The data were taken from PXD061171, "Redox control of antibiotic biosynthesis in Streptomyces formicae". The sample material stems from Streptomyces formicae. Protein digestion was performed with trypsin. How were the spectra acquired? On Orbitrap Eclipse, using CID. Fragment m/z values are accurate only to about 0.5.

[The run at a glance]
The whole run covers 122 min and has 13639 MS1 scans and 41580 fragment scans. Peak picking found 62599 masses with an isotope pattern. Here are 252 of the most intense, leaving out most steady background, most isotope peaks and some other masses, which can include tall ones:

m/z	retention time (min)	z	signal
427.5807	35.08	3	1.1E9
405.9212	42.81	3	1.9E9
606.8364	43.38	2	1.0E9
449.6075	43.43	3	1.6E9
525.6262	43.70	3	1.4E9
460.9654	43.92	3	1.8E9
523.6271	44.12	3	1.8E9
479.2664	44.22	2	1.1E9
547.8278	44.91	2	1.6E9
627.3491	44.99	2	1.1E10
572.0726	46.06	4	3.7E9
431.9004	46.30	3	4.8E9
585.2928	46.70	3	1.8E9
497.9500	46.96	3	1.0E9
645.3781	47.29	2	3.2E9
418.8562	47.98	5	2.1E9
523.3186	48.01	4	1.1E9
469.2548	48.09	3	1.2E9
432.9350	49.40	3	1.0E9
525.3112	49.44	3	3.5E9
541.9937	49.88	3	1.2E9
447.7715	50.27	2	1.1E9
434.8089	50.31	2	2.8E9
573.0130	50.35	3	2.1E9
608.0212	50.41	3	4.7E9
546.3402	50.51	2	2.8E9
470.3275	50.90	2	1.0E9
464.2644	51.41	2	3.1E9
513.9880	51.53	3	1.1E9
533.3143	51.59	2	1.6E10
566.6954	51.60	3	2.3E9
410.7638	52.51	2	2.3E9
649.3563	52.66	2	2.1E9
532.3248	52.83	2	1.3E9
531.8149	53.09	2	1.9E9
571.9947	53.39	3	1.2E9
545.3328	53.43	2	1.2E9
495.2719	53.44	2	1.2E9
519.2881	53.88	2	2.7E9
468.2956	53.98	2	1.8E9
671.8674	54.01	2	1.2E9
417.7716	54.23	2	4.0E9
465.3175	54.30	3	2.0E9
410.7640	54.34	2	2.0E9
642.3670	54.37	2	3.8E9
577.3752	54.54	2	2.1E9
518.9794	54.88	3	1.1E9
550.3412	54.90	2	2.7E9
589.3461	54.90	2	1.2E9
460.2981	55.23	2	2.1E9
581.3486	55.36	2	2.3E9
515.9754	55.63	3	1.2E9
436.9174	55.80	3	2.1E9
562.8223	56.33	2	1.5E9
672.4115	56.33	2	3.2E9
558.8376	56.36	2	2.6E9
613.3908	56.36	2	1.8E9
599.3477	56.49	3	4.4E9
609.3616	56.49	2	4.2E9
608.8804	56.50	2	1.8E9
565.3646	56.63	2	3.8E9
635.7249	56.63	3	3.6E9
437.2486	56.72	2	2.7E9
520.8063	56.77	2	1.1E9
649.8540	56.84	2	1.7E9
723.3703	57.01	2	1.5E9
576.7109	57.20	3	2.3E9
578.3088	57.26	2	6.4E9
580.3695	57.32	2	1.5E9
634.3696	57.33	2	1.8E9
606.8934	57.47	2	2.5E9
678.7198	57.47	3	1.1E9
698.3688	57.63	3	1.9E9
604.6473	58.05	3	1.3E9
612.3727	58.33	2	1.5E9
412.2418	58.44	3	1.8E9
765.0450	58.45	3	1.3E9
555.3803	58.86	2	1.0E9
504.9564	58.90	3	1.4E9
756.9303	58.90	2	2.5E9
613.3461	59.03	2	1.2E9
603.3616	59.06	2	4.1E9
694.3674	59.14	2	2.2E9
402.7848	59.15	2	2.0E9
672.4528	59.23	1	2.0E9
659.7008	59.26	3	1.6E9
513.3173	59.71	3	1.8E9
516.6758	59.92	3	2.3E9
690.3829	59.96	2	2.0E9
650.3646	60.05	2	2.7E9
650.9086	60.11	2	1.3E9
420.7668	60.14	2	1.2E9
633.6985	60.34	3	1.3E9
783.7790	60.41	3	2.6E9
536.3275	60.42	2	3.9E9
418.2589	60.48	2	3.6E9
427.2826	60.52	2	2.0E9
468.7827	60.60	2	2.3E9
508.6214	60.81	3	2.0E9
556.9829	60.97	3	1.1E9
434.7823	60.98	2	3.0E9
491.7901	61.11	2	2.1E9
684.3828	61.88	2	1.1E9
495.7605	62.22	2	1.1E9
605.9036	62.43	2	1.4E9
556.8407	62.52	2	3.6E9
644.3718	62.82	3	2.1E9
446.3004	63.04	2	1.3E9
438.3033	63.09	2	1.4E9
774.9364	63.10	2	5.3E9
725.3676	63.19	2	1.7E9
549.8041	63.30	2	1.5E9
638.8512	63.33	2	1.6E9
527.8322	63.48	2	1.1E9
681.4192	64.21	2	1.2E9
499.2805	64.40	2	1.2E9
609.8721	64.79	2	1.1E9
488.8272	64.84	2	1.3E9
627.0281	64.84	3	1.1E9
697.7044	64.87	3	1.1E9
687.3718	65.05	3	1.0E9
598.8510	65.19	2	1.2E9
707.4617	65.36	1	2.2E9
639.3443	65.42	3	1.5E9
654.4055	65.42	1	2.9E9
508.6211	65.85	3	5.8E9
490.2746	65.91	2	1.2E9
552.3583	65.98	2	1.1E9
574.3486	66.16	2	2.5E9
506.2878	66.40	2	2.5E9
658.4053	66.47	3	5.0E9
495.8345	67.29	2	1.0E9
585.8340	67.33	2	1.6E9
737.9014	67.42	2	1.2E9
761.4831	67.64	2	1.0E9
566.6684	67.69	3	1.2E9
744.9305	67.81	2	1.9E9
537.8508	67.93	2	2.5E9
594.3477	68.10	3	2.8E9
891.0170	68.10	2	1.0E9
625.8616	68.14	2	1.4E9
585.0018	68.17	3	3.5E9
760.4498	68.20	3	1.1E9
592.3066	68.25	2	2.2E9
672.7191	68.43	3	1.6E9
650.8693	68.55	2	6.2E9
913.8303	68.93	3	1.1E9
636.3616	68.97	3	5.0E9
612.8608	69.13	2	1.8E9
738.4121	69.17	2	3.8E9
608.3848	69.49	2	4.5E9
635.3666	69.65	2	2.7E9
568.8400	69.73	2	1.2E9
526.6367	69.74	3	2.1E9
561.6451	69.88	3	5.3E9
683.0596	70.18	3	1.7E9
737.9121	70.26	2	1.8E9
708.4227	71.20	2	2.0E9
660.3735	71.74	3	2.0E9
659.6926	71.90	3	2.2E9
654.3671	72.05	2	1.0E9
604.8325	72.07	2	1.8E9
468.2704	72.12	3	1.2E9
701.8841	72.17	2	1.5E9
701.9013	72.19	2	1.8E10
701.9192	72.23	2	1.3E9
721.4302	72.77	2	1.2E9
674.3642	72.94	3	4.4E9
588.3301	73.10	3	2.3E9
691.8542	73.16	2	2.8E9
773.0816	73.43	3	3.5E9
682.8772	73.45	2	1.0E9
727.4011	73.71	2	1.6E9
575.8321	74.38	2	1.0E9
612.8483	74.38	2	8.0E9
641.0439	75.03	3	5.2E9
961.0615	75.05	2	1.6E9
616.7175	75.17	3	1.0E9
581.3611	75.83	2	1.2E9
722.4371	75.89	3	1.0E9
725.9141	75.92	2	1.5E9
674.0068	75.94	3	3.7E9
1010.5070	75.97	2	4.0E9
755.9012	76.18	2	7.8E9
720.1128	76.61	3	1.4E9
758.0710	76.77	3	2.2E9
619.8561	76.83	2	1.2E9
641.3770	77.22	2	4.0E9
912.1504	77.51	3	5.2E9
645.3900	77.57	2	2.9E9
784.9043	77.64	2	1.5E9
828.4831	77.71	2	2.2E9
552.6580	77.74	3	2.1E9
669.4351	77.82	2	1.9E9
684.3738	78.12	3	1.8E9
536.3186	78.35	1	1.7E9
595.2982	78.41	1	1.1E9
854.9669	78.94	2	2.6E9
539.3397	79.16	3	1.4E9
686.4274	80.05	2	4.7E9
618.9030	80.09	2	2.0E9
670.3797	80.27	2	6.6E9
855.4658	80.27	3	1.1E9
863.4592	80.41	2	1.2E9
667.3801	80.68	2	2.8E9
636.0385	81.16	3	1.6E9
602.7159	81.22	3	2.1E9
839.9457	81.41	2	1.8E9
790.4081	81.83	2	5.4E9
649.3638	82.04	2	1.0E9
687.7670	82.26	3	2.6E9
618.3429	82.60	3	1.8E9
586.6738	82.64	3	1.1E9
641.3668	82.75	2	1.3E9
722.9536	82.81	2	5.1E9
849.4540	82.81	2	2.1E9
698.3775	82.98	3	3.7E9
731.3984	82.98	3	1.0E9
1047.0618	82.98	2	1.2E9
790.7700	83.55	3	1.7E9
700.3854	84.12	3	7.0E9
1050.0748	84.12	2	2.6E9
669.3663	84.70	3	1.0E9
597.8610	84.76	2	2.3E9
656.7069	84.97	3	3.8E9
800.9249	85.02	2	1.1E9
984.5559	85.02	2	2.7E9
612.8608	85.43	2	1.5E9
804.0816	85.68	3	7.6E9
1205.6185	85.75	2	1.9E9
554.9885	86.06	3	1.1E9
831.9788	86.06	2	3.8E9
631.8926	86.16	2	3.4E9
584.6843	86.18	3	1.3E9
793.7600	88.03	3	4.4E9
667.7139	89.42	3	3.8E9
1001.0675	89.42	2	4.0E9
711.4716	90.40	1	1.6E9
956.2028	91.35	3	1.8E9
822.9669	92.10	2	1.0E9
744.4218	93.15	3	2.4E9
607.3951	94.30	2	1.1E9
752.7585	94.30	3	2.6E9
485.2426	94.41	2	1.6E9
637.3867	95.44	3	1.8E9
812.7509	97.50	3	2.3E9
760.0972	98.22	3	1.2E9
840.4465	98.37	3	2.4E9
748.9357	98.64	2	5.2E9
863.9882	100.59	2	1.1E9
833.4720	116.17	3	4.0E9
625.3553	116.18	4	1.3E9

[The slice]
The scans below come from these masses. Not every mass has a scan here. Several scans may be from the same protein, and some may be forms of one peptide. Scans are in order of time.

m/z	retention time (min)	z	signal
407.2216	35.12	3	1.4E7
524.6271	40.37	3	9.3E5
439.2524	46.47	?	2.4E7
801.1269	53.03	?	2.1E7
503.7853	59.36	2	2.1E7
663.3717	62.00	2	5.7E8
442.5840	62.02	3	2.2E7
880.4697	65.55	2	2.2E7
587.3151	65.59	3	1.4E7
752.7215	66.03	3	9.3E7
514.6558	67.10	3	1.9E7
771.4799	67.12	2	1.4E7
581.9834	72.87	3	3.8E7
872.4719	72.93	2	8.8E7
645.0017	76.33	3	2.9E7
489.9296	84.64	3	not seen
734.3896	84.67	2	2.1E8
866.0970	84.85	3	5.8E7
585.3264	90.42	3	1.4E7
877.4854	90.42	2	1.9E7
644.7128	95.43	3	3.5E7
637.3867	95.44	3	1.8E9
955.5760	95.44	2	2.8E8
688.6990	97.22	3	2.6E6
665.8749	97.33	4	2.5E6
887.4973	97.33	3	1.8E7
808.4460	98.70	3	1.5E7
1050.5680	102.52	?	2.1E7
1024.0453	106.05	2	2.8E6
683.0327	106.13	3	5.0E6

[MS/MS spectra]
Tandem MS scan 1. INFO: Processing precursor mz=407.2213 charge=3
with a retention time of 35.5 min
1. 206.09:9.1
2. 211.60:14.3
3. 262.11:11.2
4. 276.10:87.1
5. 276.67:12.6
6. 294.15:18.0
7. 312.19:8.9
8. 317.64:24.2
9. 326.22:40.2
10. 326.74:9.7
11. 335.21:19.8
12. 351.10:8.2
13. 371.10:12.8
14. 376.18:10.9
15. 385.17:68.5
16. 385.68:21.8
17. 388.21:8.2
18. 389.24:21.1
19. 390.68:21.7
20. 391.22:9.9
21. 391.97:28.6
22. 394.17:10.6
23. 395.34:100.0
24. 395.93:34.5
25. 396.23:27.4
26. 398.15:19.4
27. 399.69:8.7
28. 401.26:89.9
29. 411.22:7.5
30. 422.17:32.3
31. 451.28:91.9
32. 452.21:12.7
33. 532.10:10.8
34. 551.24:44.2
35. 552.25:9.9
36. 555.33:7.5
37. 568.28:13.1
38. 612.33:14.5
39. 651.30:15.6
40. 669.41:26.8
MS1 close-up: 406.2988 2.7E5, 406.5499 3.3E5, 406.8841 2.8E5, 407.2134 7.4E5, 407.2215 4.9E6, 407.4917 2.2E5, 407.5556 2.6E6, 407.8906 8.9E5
Peptide: (tmtpro)-FAEHAGGAR (medium, 70%)
Peak identities: 385.17 y8^2+ | 395.34 b4^2+ | 401.26 precursor-H2O^3+ | 568.28 y6

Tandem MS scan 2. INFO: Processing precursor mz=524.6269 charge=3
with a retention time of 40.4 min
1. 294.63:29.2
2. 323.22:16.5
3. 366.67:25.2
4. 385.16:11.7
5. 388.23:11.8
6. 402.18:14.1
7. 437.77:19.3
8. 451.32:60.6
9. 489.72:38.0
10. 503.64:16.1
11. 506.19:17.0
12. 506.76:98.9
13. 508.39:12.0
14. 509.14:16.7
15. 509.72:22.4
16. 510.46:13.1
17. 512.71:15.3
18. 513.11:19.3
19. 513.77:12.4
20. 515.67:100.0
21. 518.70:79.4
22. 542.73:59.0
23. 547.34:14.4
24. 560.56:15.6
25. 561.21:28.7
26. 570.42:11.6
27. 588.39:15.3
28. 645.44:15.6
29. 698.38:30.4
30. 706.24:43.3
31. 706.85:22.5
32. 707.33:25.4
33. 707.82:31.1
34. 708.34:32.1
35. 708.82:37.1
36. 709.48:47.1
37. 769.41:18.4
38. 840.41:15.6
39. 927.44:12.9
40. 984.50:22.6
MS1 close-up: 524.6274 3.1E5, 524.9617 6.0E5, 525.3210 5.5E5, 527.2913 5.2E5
Peptide: (tmtpro)-TYEAASGHK(tmtpro) (high, 99%)
Peak identities: 323.22 y3^2+ | 366.67 y4^2+ | 385.16 b4^2+ | 402.18 y5^2+ | 437.77 y6^2+ | 451.32 y1 | 518.70 precursor-H2O^3+ | 561.21 b8^2+ | 570.42 y2-H2O | 588.39 y2 | 645.44 y3 | 698.38 b3 | 769.41 b4 | 840.41 b5 | 927.44 b6 | 984.50 b7

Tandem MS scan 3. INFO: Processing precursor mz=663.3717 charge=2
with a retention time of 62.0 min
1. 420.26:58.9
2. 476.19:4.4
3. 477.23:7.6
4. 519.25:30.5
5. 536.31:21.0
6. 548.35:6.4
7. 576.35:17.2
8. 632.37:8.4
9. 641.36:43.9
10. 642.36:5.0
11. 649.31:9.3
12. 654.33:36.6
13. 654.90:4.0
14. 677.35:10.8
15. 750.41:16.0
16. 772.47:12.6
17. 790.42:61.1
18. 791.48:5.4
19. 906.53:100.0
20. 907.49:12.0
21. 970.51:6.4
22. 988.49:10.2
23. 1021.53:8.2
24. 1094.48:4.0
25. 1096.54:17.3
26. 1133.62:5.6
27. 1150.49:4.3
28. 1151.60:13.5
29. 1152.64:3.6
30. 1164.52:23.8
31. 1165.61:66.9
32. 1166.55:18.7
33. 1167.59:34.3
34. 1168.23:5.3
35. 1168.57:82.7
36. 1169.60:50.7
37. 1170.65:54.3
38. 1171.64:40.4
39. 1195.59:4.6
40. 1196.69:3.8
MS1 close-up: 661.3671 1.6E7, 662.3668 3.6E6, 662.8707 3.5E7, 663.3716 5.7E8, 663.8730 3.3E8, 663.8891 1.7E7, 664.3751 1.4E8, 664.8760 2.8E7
Peptide: (tmtpro)-DGVTLPTYR (high, 99%)
Peak identities: 420.26 b1 | 477.23 b2 | 519.25 y4-NH3 | 536.31 y4 | 548.35 a3 | 576.35 b3 | 632.37 y5-NH3 | 649.31 y5 | 654.33 precursor-H2O^2+ | 677.35 b4 | 750.41 y6 | 772.47 b5-H2O | 790.42 b5 | 791.48 b5 iso1 | 906.53 y8 | 907.49 y8 iso1 | 970.51 b7-H2O | 988.49 b7 | 1133.62 b8-H2O | 1151.60 b8 | 1152.64 b8 iso1

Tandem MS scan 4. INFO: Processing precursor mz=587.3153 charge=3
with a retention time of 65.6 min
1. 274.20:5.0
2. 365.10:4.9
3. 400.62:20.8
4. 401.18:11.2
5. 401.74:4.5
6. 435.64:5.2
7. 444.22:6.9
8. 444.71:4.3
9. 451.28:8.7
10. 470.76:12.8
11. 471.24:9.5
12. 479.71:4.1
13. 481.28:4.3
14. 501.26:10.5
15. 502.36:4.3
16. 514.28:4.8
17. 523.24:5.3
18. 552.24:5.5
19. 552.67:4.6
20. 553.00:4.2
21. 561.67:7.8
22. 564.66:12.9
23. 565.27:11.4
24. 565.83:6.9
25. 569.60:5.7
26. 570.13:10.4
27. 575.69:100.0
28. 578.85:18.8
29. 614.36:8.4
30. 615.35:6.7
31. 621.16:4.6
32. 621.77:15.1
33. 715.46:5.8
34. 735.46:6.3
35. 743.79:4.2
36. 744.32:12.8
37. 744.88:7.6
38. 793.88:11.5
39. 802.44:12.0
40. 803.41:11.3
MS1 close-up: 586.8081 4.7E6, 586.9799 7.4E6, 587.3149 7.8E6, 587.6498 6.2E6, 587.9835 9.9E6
Peptide: (tmtpro)-M(ox)YNASASTLNLVR (fairly high, 90%)
Peak identities: 274.20 y2 | 400.62 b4^2+ | 470.76 b6-H2O^2+ | 479.71 b6^2+ | 501.26 y4 | 502.36 y4 iso1 | 523.24 b7^2+ | 614.36 y5 | 715.46 y6 | 744.32 b11^2+ | 793.88 b12^2+ | 802.44 y7

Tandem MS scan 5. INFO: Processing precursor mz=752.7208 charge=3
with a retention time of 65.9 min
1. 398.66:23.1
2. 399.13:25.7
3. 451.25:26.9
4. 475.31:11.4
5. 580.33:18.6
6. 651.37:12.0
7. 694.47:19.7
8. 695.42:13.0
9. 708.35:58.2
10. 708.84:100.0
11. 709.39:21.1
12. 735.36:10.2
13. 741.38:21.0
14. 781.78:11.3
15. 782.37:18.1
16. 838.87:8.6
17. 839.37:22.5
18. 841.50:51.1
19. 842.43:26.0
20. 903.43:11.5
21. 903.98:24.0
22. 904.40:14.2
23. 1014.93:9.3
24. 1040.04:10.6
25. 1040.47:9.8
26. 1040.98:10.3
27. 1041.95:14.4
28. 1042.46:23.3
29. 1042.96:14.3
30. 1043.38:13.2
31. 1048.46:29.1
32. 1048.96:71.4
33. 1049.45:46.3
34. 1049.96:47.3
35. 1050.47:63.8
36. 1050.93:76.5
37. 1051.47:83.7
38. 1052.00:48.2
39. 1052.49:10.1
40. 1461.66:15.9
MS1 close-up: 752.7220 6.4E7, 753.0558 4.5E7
Peptide: (tmtpro)-YRGDSVNGFDFNEK(tmtpro) (medium, 80%)
Peak identities: 399.13 b4^2+ | 451.25 y1 | 580.33 y2 | 694.47 y3 | 708.84 b10^2+ | 782.37 b11^2+ | 839.37 b12^2+ | 841.50 y4 | 842.43 y4 iso1 | 903.43 b13^2+

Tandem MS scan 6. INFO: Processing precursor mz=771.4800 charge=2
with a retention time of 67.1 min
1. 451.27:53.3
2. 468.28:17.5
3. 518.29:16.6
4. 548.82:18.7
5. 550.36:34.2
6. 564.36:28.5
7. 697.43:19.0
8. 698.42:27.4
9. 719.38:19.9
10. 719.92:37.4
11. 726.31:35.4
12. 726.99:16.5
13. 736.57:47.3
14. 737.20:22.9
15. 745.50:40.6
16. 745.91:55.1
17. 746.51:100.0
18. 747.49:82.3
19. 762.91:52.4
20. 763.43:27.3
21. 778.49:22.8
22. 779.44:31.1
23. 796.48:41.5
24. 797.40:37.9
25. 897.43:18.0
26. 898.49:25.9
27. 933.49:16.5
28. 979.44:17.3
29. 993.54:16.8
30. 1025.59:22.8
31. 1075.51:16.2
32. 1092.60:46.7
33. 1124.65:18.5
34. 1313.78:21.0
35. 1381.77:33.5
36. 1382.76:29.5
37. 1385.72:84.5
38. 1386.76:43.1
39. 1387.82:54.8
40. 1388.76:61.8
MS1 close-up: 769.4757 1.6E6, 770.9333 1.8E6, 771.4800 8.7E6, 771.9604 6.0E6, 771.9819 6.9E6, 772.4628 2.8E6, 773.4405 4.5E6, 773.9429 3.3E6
Peptide: (tmtpro)-YAASVPVVK(tmtpro) (high, 99%)
Peak identities: 451.27 y1 | 468.28 b1 | 550.36 y2 | 697.43 b4 | 746.51 y4 | 763.43 precursor-NH3^2+ | 778.49 b5-H2O | 796.48 b5

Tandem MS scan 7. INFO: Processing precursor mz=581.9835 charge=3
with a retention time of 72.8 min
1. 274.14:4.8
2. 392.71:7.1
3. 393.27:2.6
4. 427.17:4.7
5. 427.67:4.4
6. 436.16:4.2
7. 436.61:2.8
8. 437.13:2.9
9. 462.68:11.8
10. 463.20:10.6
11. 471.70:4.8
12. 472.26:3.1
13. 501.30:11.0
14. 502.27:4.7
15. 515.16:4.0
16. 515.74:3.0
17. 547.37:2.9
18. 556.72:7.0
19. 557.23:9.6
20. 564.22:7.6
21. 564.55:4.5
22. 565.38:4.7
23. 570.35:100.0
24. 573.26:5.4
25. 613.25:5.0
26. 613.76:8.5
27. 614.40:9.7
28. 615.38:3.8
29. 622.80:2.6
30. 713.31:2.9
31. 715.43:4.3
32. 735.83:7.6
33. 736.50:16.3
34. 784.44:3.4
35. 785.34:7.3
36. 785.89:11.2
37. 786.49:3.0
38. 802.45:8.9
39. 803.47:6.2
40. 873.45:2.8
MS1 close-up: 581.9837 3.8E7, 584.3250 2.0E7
Relative to scan 4, the neutral mass is about 16.00 Da lighter. The peaks in common include that scan's y2, y4, y5, y6 and y7. Moved by the same mass, divided by the ion's charge: scan 4's b11^2+ to 735.83, b12^2+ to 785.89.
Peptide: (tmtpro)-MYNASASTLNLVR (high, 99%)
Peak identities: 274.14 y2 | 436.16 b1 | 462.68 b6-H2O^2+ | 501.30 y4 | 502.27 y4 iso1 | 557.23 b8-H2O^2+ or b8-NH3^2+ | 573.26 y11^2+ | 613.76 b9-H2O^2+ or b9-NH3^2+ | 614.40 y5 | 615.38 y5 iso1 | 713.31 b3 | 715.43 y6 | 735.83 b11^2+ | 785.89 b12^2+ | 802.45 y7 | 873.45 y8

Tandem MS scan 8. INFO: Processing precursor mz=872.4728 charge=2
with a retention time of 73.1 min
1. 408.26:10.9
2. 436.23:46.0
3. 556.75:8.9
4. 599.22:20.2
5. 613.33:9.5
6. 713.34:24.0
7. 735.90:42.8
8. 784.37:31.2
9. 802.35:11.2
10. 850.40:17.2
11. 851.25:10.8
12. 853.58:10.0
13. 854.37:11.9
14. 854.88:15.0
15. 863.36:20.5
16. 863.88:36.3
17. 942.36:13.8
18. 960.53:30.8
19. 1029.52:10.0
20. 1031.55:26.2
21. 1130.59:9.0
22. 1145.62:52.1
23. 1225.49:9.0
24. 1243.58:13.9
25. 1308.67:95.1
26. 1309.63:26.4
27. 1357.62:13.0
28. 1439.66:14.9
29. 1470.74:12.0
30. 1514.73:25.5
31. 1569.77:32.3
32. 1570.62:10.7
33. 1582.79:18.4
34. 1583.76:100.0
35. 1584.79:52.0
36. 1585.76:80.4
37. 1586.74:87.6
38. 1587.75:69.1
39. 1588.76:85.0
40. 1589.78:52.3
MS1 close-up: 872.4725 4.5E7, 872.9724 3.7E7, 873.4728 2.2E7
Same neutral mass as scan 7, at another charge and at about the same time. The peaks in common include that scan's b1, b3 and y7.
Peptide: (tmtpro)-MYNASASTLNLVR (high, 99%)
Peak identities: 408.26 a1 | 436.23 b1 | 599.22 b2 | 713.34 b3 | 784.37 b4 | 802.35 y7 | 854.37 b5-NH3 | 863.88 precursor-H2O^2+ | 942.36 b6 | 960.53 y9 | 1029.52 b7 | 1031.55 y10 | 1130.59 b8 | 1145.62 y11 | 1243.58 b9 | 1308.67 y12 | 1309.63 y12 iso1 | 1357.62 b10 | 1470.74 b11 | 1569.77 b12 | 1570.62 b12 iso1

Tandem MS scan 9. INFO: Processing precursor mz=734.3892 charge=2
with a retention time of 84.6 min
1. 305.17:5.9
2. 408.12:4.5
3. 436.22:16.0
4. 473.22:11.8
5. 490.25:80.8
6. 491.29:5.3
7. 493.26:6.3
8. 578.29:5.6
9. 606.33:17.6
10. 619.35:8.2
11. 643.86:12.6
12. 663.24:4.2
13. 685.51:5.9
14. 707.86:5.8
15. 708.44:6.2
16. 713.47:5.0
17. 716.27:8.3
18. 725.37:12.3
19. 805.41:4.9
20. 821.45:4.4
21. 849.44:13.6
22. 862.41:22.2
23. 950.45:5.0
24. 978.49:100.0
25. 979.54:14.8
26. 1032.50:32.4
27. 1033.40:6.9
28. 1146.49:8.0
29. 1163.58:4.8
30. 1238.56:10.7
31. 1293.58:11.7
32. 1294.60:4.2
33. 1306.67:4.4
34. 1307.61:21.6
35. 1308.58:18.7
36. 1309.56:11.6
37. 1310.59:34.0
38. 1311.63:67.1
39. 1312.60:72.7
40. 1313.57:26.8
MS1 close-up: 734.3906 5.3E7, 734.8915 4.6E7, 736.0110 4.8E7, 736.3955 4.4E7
Peptide: (tmtpro)-MGLGWEPAFR (high, 99%)
Peak identities: 305.17 y2-NH3 | 408.12 a1 | 436.22 b1 | 473.22 y4-NH3 | 490.25 y4 | 491.29 y4 iso1 | 493.26 b2 | 578.29 a3 | 606.33 b3 | 619.35 y5 | 663.24 b4 | 725.37 precursor-H2O^2+ | 805.41 y6 | 821.45 a5 | 849.44 b5 | 862.41 y7 | 950.45 a6 | 978.49 b6 | 979.54 b6 iso1 | 1032.50 y9 | 1033.40 y9 iso1 | 1146.49 b8 | 1293.58 b9 | 1294.60 b9 iso1

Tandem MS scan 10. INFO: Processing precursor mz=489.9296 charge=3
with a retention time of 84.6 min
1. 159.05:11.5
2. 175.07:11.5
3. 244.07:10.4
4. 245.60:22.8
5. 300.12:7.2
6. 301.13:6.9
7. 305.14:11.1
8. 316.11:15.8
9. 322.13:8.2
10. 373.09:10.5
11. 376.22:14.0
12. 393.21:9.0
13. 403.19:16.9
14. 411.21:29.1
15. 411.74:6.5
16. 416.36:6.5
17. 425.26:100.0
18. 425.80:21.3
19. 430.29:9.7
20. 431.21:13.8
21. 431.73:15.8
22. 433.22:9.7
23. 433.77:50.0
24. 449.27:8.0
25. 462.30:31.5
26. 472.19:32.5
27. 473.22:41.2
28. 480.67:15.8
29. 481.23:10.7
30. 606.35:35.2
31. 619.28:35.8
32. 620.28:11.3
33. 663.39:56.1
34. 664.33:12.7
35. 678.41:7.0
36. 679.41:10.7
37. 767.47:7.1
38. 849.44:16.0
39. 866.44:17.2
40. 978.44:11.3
Same neutral mass as scan 9, in a different charge state and at about the same time. Shared peaks include that scan's b3, b4, b5, b6 and y5.
Peptide: (tmtpro)-MGLGWEPAFR (high, 99%)
Peak identities: 159.05 imm. W | 175.07 y1 | 245.60 y4^2+ | 305.14 y2-NH3 | 322.13 y2 | 376.22 y3-NH3 | 393.21 y3 | 403.19 y6^2+ | 416.36 b5-H2O^2+ | 425.26 b5^2+ | 431.73 y7^2+ | 472.19 y4-H2O | 473.22 y4-NH3 | 606.35 b3 | 619.28 y5 | 620.28 y5 iso1 | 663.39 b4 | 664.33 b4 iso1 | 849.44 b5 | 978.44 b6

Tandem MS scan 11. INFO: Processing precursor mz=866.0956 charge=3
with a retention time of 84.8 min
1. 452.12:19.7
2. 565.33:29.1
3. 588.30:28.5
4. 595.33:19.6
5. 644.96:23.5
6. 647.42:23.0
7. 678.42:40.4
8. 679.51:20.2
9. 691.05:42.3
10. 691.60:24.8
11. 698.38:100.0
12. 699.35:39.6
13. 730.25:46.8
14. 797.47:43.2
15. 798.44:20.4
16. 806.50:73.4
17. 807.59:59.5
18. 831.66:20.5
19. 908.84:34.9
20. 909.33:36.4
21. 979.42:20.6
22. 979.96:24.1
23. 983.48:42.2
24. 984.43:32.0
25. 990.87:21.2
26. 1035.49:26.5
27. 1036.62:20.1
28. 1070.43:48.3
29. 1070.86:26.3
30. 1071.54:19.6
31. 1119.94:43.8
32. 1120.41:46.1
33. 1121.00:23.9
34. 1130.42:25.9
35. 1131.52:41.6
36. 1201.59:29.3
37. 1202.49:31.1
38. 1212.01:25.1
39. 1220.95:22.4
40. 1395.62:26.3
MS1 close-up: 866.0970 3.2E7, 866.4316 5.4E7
Peptide: (tmtpro)-FLLQGGDC(cam)AEAFDAVSADHIR (high, 99%)
Peak identities: 452.12 b1 | 565.33 b2 | 678.42 b3 | 679.51 b3 iso1 | 698.38 y6 | 699.35 y6 iso1 | 797.47 y7 | 798.44 y7 iso1 | 806.50 b4 | 983.48 y9 | 984.43 y9 iso1 | 1035.49 b7 | 1036.62 b7 iso1 | 1130.42 y10 | 1201.59 y11 | 1212.01 b20^2+ | 1395.62 b10

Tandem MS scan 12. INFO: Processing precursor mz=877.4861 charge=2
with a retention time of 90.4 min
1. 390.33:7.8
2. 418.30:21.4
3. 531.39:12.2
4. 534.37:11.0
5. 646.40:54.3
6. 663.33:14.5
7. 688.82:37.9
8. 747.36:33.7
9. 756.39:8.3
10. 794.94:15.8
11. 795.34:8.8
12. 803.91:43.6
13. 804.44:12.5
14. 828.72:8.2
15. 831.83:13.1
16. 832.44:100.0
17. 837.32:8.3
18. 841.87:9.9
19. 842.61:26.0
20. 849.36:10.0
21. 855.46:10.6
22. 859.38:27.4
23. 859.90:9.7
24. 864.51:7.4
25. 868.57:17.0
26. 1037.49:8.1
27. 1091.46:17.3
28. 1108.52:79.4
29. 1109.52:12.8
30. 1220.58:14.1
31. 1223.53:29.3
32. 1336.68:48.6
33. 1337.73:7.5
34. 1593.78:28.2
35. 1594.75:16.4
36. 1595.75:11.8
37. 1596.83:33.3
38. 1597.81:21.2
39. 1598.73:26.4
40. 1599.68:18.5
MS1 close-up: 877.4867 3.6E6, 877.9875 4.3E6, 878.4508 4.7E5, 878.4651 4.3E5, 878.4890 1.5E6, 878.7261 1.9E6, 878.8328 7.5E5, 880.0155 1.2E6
Peptide: (tmtpro)-LIDASTGEELVRF (high, 99%)
Peak identities: 390.33 a1 | 418.30 b1 | 531.39 b2 | 534.37 y4 | 646.40 b3 | 663.33 y5 | 794.94 b12^2+ | 804.44 b5 | 849.36 y7 | 868.57 precursor-H2O^2+ | 1037.49 y9 | 1091.46 b8 or y10-NH3 | 1108.52 y10 | 1109.52 y10 iso1 | 1220.58 b9 | 1223.53 y11 | 1336.68 y12 | 1337.73 y12 iso1

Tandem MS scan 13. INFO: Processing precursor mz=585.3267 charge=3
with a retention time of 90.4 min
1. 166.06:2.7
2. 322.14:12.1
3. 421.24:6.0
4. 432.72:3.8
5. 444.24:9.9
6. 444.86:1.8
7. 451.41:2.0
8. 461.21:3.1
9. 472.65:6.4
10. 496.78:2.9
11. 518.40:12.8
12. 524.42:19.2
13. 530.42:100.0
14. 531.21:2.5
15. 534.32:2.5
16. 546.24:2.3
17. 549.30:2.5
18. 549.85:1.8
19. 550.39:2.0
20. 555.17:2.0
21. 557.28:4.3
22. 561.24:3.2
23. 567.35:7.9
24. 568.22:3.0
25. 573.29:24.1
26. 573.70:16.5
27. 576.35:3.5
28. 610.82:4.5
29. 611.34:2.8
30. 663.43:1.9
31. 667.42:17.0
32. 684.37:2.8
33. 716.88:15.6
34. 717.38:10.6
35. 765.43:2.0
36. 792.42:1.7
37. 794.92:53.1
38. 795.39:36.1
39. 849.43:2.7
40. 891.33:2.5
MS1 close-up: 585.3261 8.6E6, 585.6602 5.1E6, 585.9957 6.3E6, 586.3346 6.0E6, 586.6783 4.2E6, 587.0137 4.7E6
The same neutral mass as scan 12, at another charge and at about the same time. Shared peaks include scan 12's b12^2+, y4, y5 and y7.
Peptide: (tmtpro)-LIDASTGEELVRF (high, 99%)
Peak identities: 166.06 y1 | 322.14 y2 | 421.24 y3 | 444.24 b6-H2O^2+ | 534.32 y4 | 610.82 b9^2+ | 663.43 y5 | 667.42 b10^2+ | 716.88 b11^2+ | 717.38 b4 | 792.42 y6 | 794.92 b12^2+ | 849.43 y7

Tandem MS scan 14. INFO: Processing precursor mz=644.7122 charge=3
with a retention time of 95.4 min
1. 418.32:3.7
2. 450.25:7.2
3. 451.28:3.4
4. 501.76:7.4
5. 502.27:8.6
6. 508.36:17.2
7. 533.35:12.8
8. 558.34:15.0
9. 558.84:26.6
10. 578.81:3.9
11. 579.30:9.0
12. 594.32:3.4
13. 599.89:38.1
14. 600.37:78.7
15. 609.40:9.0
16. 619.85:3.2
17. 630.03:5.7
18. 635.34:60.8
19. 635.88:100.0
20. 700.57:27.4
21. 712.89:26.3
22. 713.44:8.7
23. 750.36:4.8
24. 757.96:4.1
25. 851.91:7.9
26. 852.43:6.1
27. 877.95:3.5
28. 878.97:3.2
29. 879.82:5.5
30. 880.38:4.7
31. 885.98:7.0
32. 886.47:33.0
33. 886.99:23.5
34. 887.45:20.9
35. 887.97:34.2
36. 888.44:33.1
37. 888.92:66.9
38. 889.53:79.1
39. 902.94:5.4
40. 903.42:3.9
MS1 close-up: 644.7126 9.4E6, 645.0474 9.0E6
Peptide: (tmtpro)-LDVSGLLLTADGK(tmtpro) with a sodium ion in place of a proton (+21.982 Da); the site is not settled (very low, 30%)
Peak identities: 418.32 b1 | 502.27 b7^2+ | 508.36 y2 | 533.35 b2 | 558.84 b8^2+ | 579.30 y8^2+ | 599.89 b9-H2O^2+ | 635.34 b10-H2O^2+ | 700.57 y11^2+ | 712.89 b11^2+ | 757.96 y12^2+ | 889.53 b6

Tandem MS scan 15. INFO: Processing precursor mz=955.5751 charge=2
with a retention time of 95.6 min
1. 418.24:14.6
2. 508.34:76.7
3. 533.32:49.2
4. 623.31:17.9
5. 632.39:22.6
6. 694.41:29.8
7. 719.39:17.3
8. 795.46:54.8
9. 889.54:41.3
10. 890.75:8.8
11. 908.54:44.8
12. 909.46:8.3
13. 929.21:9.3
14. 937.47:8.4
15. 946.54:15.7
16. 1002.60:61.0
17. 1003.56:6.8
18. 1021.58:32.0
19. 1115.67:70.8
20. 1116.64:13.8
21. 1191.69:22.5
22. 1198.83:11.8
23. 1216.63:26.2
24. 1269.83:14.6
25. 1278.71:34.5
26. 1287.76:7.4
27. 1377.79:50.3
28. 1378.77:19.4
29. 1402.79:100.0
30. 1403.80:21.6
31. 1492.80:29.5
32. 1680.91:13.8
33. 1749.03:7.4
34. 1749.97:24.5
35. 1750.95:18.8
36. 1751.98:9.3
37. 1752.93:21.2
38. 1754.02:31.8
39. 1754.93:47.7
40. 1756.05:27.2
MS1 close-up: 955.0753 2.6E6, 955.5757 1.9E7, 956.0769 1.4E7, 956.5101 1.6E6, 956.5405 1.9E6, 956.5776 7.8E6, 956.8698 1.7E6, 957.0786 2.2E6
Peptide: (tmtpro)-LDVSGLLLTADGK(tmtpro) (high, 99%)
Peak identities: 418.24 b1 | 508.34 y2 | 533.32 b2 | 623.31 y3 | 632.39 b3 | 694.41 y4 | 719.39 b4 | 795.46 y5 | 889.54 b6 | 908.54 y6 | 909.46 y6 iso1 | 946.54 precursor-H2O^2+ | 1002.60 b7 | 1021.58 y7 | 1115.67 b8 | 1191.69 y9 | 1198.83 b9-H2O | 1216.63 b9 | 1269.83 b10-H2O | 1278.71 y10 | 1287.76 b10 | 1377.79 y11 | 1378.77 y11 iso1 | 1402.79 b11 | 1403.80 b11 iso1 | 1492.80 y12

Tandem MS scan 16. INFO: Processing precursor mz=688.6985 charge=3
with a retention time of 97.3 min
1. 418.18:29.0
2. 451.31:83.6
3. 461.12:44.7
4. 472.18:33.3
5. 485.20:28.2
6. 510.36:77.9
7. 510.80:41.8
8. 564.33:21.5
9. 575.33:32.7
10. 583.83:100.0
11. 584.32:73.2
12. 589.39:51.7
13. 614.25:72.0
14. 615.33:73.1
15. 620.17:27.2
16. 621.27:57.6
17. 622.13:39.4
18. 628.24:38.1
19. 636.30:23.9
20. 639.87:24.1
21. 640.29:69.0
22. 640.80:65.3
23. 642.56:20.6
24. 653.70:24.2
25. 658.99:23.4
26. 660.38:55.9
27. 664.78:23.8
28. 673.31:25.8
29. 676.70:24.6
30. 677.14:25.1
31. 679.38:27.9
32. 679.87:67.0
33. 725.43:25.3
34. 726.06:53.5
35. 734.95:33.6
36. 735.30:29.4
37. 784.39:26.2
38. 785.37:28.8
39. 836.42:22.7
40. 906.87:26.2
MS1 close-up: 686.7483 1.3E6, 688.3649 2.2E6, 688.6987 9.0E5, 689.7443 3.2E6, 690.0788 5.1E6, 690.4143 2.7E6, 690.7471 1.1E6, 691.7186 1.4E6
Peptide: (tmtpro)-SQSLDLAFLVAEM(ox)YR with an M+1 precursor (fairly high, 85%)
Peak identities: 485.20 y3 | 510.36 b7^2+ | 583.83 b8^2+ | 614.25 y4 | 640.29 b9^2+ | 725.43 b11^2+ | 784.39 y6 | 836.42 y14^2+

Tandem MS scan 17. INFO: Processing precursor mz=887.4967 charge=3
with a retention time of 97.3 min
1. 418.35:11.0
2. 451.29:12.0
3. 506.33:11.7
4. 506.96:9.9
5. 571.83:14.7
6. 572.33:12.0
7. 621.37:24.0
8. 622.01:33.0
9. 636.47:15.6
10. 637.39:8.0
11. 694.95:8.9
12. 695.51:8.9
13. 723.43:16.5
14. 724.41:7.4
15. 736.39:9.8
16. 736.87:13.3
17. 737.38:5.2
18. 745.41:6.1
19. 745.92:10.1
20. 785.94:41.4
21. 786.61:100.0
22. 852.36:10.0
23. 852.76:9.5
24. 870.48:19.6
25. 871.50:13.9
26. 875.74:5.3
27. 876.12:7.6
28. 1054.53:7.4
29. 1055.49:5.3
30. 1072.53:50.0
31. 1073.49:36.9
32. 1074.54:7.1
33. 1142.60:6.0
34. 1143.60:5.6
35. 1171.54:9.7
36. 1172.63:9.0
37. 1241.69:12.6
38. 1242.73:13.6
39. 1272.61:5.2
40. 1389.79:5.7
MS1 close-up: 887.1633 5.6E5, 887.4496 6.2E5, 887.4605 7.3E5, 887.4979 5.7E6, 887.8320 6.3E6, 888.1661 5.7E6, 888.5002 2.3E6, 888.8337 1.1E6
Peptide: (tmtpro)-IPQEVTGLVFTVN(deam)SFSGQK(tmtpro) (high, 98%)
Peak identities: 418.35 b1 | 451.29 y1 | 571.83 b8^2+ | 621.37 b9^2+ | 636.47 y3 | 637.39 y3 iso1 | 694.95 b10^2+ | 723.43 y4 | 724.41 y4 iso1 | 736.39 b11-H2O^2+ | 745.92 b11^2+ | 785.94 b12-H2O^2+ | 852.76 b13^2+ | 870.48 y5 | 1054.53 y7-H2O | 1072.53 y7 | 1073.49 y7 iso1 | 1142.60 b8 | 1171.54 y8 | 1172.63 y8 iso1 | 1241.69 b9 | 1272.61 y9

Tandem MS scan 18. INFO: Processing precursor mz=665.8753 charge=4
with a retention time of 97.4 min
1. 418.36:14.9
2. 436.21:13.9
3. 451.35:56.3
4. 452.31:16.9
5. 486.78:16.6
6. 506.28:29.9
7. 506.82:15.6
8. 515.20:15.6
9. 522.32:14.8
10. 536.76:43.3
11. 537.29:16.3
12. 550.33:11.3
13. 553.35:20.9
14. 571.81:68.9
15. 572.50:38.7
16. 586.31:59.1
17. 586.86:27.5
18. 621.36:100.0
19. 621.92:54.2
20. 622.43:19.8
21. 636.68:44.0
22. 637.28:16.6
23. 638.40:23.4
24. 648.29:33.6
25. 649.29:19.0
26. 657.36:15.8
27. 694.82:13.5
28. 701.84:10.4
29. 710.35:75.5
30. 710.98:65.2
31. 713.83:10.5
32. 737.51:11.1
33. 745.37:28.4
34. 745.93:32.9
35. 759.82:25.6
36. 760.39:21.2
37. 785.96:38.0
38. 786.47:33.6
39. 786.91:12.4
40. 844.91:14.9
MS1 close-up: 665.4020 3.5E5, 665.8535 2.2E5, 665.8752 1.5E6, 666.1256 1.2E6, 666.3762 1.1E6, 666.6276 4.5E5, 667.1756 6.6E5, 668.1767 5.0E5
The same neutral mass as scan 17, at another charge and at about the same time. Shared peaks include that scan's b1, b9^2+, b10^2+ and y1.
Peptide: (tmtpro)-IPQEVTGLVFTVN(deam)SFSGQK(tmtpro) (low, 55%); or (tmtpro)-IPQEVTGLVFTVNSFSGQ(deam)K(tmtpro) (very low, 35%)
Positional isomers that this scan does not fully resolve.
Peak identities (top candidate): 418.36 b1 | 451.35 y1 | 452.31 y1 iso1 | 621.36 b9^2+ | 636.68 y9^2+ or y3 | 694.82 b10^2+ | 710.35 y10^2+ | 745.37 b11^2+ | 759.82 y11^2+ | 844.91 y13^2+

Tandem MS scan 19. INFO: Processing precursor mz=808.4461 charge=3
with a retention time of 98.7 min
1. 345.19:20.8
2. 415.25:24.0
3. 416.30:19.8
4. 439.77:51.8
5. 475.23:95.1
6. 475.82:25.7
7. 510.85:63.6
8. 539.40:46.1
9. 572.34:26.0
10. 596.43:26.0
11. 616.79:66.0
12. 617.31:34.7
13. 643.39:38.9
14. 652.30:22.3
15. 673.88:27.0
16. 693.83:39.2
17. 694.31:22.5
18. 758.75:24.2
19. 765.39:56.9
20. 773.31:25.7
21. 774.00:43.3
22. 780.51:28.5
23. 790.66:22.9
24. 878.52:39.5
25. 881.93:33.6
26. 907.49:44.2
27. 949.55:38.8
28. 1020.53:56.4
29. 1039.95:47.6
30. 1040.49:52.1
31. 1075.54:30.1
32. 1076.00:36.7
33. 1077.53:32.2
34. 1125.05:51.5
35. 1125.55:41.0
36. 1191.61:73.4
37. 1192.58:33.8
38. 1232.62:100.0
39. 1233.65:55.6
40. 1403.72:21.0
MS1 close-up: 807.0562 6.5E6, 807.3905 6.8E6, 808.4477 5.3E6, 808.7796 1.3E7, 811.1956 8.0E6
Peptide: (tmtpro)-FAEILAAGNPDLTYANLAVR (high, 99%)
Peak identities: 345.19 y3 | 510.85 y9^2+ or b7^2+ | 572.34 y5 | 596.43 b9^2+ | 616.79 y11^2+ | 643.39 y6 | 652.30 b3 | 673.88 y12^2+ | 758.75 b12^2+ | 765.39 b4 | 773.31 y15^2+ | 878.52 b5 | 881.93 b14-H2O^2+ | 907.49 y8 | 949.55 b6 | 1020.53 y9 or b7 | 1040.49 b17^2+ | 1076.00 b18^2+ | 1077.53 b8 | 1125.05 b19^2+ | 1191.61 b9 | 1192.58 b9 iso1 | 1232.62 y11 | 1233.65 y11 iso1 | 1403.72 y13 or b11

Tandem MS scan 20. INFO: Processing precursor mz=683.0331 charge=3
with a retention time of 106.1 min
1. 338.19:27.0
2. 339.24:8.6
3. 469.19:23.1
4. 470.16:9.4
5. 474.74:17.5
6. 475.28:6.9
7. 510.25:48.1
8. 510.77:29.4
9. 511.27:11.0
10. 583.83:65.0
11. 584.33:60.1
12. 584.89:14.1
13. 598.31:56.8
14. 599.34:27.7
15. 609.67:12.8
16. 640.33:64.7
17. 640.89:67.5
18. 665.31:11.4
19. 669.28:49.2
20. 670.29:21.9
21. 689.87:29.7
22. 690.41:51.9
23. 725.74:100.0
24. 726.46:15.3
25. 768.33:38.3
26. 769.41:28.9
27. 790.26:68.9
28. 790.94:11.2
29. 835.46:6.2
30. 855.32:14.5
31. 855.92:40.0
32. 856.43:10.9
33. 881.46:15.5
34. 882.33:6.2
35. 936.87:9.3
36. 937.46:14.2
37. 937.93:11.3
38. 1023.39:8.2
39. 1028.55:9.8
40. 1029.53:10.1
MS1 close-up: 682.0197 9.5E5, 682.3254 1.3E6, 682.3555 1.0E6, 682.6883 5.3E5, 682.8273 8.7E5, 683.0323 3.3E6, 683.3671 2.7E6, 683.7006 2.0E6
Peptide: (tmtpro)-SQSLDLAFLVAEMYR (fairly high, 90%)
Peak identities: 338.19 y2 | 469.19 y3 | 470.16 y3 iso1 | 510.25 b7^2+ | 583.83 b8^2+ | 598.31 y4 | 599.34 y4 iso1 | 640.33 b9^2+ | 669.28 y5 | 670.29 y5 iso1 | 689.87 b10^2+ | 725.74 b11^2+ | 768.33 y6 | 790.26 b12^2+ | 835.46 b5 | 855.92 b13^2+ | 881.46 y7 | 882.33 y7 iso1 | 937.46 b14^2+ | 1028.55 y8

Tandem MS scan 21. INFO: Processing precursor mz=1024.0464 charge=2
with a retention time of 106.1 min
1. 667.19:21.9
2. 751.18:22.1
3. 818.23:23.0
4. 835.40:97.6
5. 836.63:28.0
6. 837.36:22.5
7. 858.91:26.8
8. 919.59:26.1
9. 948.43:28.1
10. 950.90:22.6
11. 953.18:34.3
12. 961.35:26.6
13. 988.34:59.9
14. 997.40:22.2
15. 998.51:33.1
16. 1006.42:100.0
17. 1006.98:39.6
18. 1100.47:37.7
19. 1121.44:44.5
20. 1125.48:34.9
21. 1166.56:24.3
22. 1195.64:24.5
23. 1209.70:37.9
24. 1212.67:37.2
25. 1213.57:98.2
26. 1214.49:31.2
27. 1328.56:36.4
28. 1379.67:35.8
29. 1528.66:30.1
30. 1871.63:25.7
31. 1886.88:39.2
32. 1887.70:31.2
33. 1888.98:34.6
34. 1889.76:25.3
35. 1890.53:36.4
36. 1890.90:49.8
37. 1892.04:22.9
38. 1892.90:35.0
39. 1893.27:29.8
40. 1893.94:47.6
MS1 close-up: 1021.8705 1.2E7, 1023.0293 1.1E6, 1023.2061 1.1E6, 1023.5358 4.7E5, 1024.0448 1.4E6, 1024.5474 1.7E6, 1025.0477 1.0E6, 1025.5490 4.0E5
Peptide: (tmtpro)-SQSLDLAFLVAEMYR (low, 60%)
Peak identities: 751.18 y6-NH3 | 818.23 b5-NH3 | 835.40 b5 | 948.43 b6 | 1166.56 b8 | 1195.64 y10-NH3 | 1212.67 y10

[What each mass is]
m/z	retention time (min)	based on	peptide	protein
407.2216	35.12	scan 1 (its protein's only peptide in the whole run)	(tmtpro)-FAEHAGGAR (uncertain)	trpB, if the peptide is right (rests on one peptide)
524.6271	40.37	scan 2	(tmtpro)-TYEAASGHK(tmtpro)	Phospho-2-dehydro-3-deoxyheptonate aldolase (A0A291Q6K7)
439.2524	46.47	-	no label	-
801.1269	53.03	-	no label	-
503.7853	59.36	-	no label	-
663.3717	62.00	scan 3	(tmtpro)-DGVTLPTYR	Phospho-2-dehydro-3-deoxyheptonate aldolase (A0A291Q6K7)
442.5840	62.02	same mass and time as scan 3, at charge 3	(tmtpro)-DGVTLPTYR	Phospho-2-dehydro-3-deoxyheptonate aldolase (A0A291Q6K7)
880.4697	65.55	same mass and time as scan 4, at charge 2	(tmtpro)-M(ox)YNASASTLNLVR	Phospho-2-dehydro-3-deoxyheptonate aldolase (A0A291Q6K7)
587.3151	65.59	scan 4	(tmtpro)-M(ox)YNASASTLNLVR	Phospho-2-dehydro-3-deoxyheptonate aldolase (A0A291Q6K7)
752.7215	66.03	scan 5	(tmtpro)-YRGDSVNGFDFNEK(tmtpro) (uncertain)	Phospho-2-dehydro-3-deoxyheptonate aldolase (A0A291Q6K7), if the peptide is right
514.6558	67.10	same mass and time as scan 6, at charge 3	(tmtpro)-YAASVPVVK(tmtpro)	Phospho-2-dehydro-3-deoxyheptonate aldolase (A0A291Q6K7)
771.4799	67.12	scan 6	(tmtpro)-YAASVPVVK(tmtpro)	Phospho-2-dehydro-3-deoxyheptonate aldolase (A0A291Q6K7)
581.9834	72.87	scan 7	(tmtpro)-MYNASASTLNLVR	Phospho-2-dehydro-3-deoxyheptonate aldolase (A0A291Q6K7)
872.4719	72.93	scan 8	(tmtpro)-MYNASASTLNLVR	Phospho-2-dehydro-3-deoxyheptonate aldolase (A0A291Q6K7)
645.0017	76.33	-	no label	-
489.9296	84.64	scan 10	(tmtpro)-MGLGWEPAFR	Tellurium resistance protein TerD (A0A291Q5E9)
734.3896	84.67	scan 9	(tmtpro)-MGLGWEPAFR	Tellurium resistance protein TerD (A0A291Q5E9)
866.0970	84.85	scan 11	(tmtpro)-FLLQGGDC(cam)AEAFDAVSADHIR	Phospho-2-dehydro-3-deoxyheptonate aldolase (A0A291Q6K7)
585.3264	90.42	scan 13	(tmtpro)-LIDASTGEELVRF	Tellurium resistance protein TerD (A0A291Q5E9)
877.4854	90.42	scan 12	(tmtpro)-LIDASTGEELVRF	Tellurium resistance protein TerD (A0A291Q5E9)
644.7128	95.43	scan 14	(tmtpro)-LDVSGLLLTADGK(tmtpro), carrying a sodium ion in place of a proton (+21.982 Da) at an undetermined site (only a guess)	Tellurium resistance protein TerD (A0A291Q5E9), if the peptide is right
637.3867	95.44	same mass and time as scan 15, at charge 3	(tmtpro)-LDVSGLLLTADGK(tmtpro)	Tellurium resistance protein TerD (A0A291Q5E9)
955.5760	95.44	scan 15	(tmtpro)-LDVSGLLLTADGK(tmtpro)	Tellurium resistance protein TerD (A0A291Q5E9)
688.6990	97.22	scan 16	(tmtpro)-SQSLDLAFLVAEM(ox)YR with an M+1 precursor	Phospho-2-dehydro-3-deoxyheptonate aldolase (A0A291Q6K7)
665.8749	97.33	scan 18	(tmtpro)-IPQEVTGLVFTVN(deam)SFSGQK(tmtpro) (site uncertain)	Tellurium resistance protein TerD (A0A291Q5E9)
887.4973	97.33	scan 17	(tmtpro)-IPQEVTGLVFTVN(deam)SFSGQK(tmtpro)	Tellurium resistance protein TerD (A0A291Q5E9)
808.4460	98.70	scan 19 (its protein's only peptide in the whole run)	(tmtpro)-FAEILAAGNPDLTYANLAVR	Putative secreted protein (A0A291Q5S0) (rests on one peptide)
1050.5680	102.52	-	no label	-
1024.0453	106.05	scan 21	(tmtpro)-SQSLDLAFLVAEMYR (uncertain)	Phospho-2-dehydro-3-deoxyheptonate aldolase (A0A291Q6K7), if the peptide is right
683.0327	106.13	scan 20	(tmtpro)-SQSLDLAFLVAEMYR	Phospho-2-dehydro-3-deoxyheptonate aldolase (A0A291Q6K7)

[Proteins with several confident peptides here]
- Scans 2, 3, 4, 6, 7, 8, 11, 16 and 20: 6 peptides of Phospho-2-dehydro-3-deoxyheptonate aldolase (KY5_2099c, A0A291Q6K7). These scans cover residues 102-122, 137-145, 165-173, 197-209, 394-402 and 469-483 of its 485 residues. Scans 5 and 21 may belong here too.
- Scans 9, 10, 12, 13, 15, 17 and 18: 4 peptides of Tellurium resistance protein TerD (KY5_1814, A0A291Q5E9). These scans cover residues 27-39, 256-265, 325-343 and 354-366 of its 415 residues. Scan 14 may belong here too.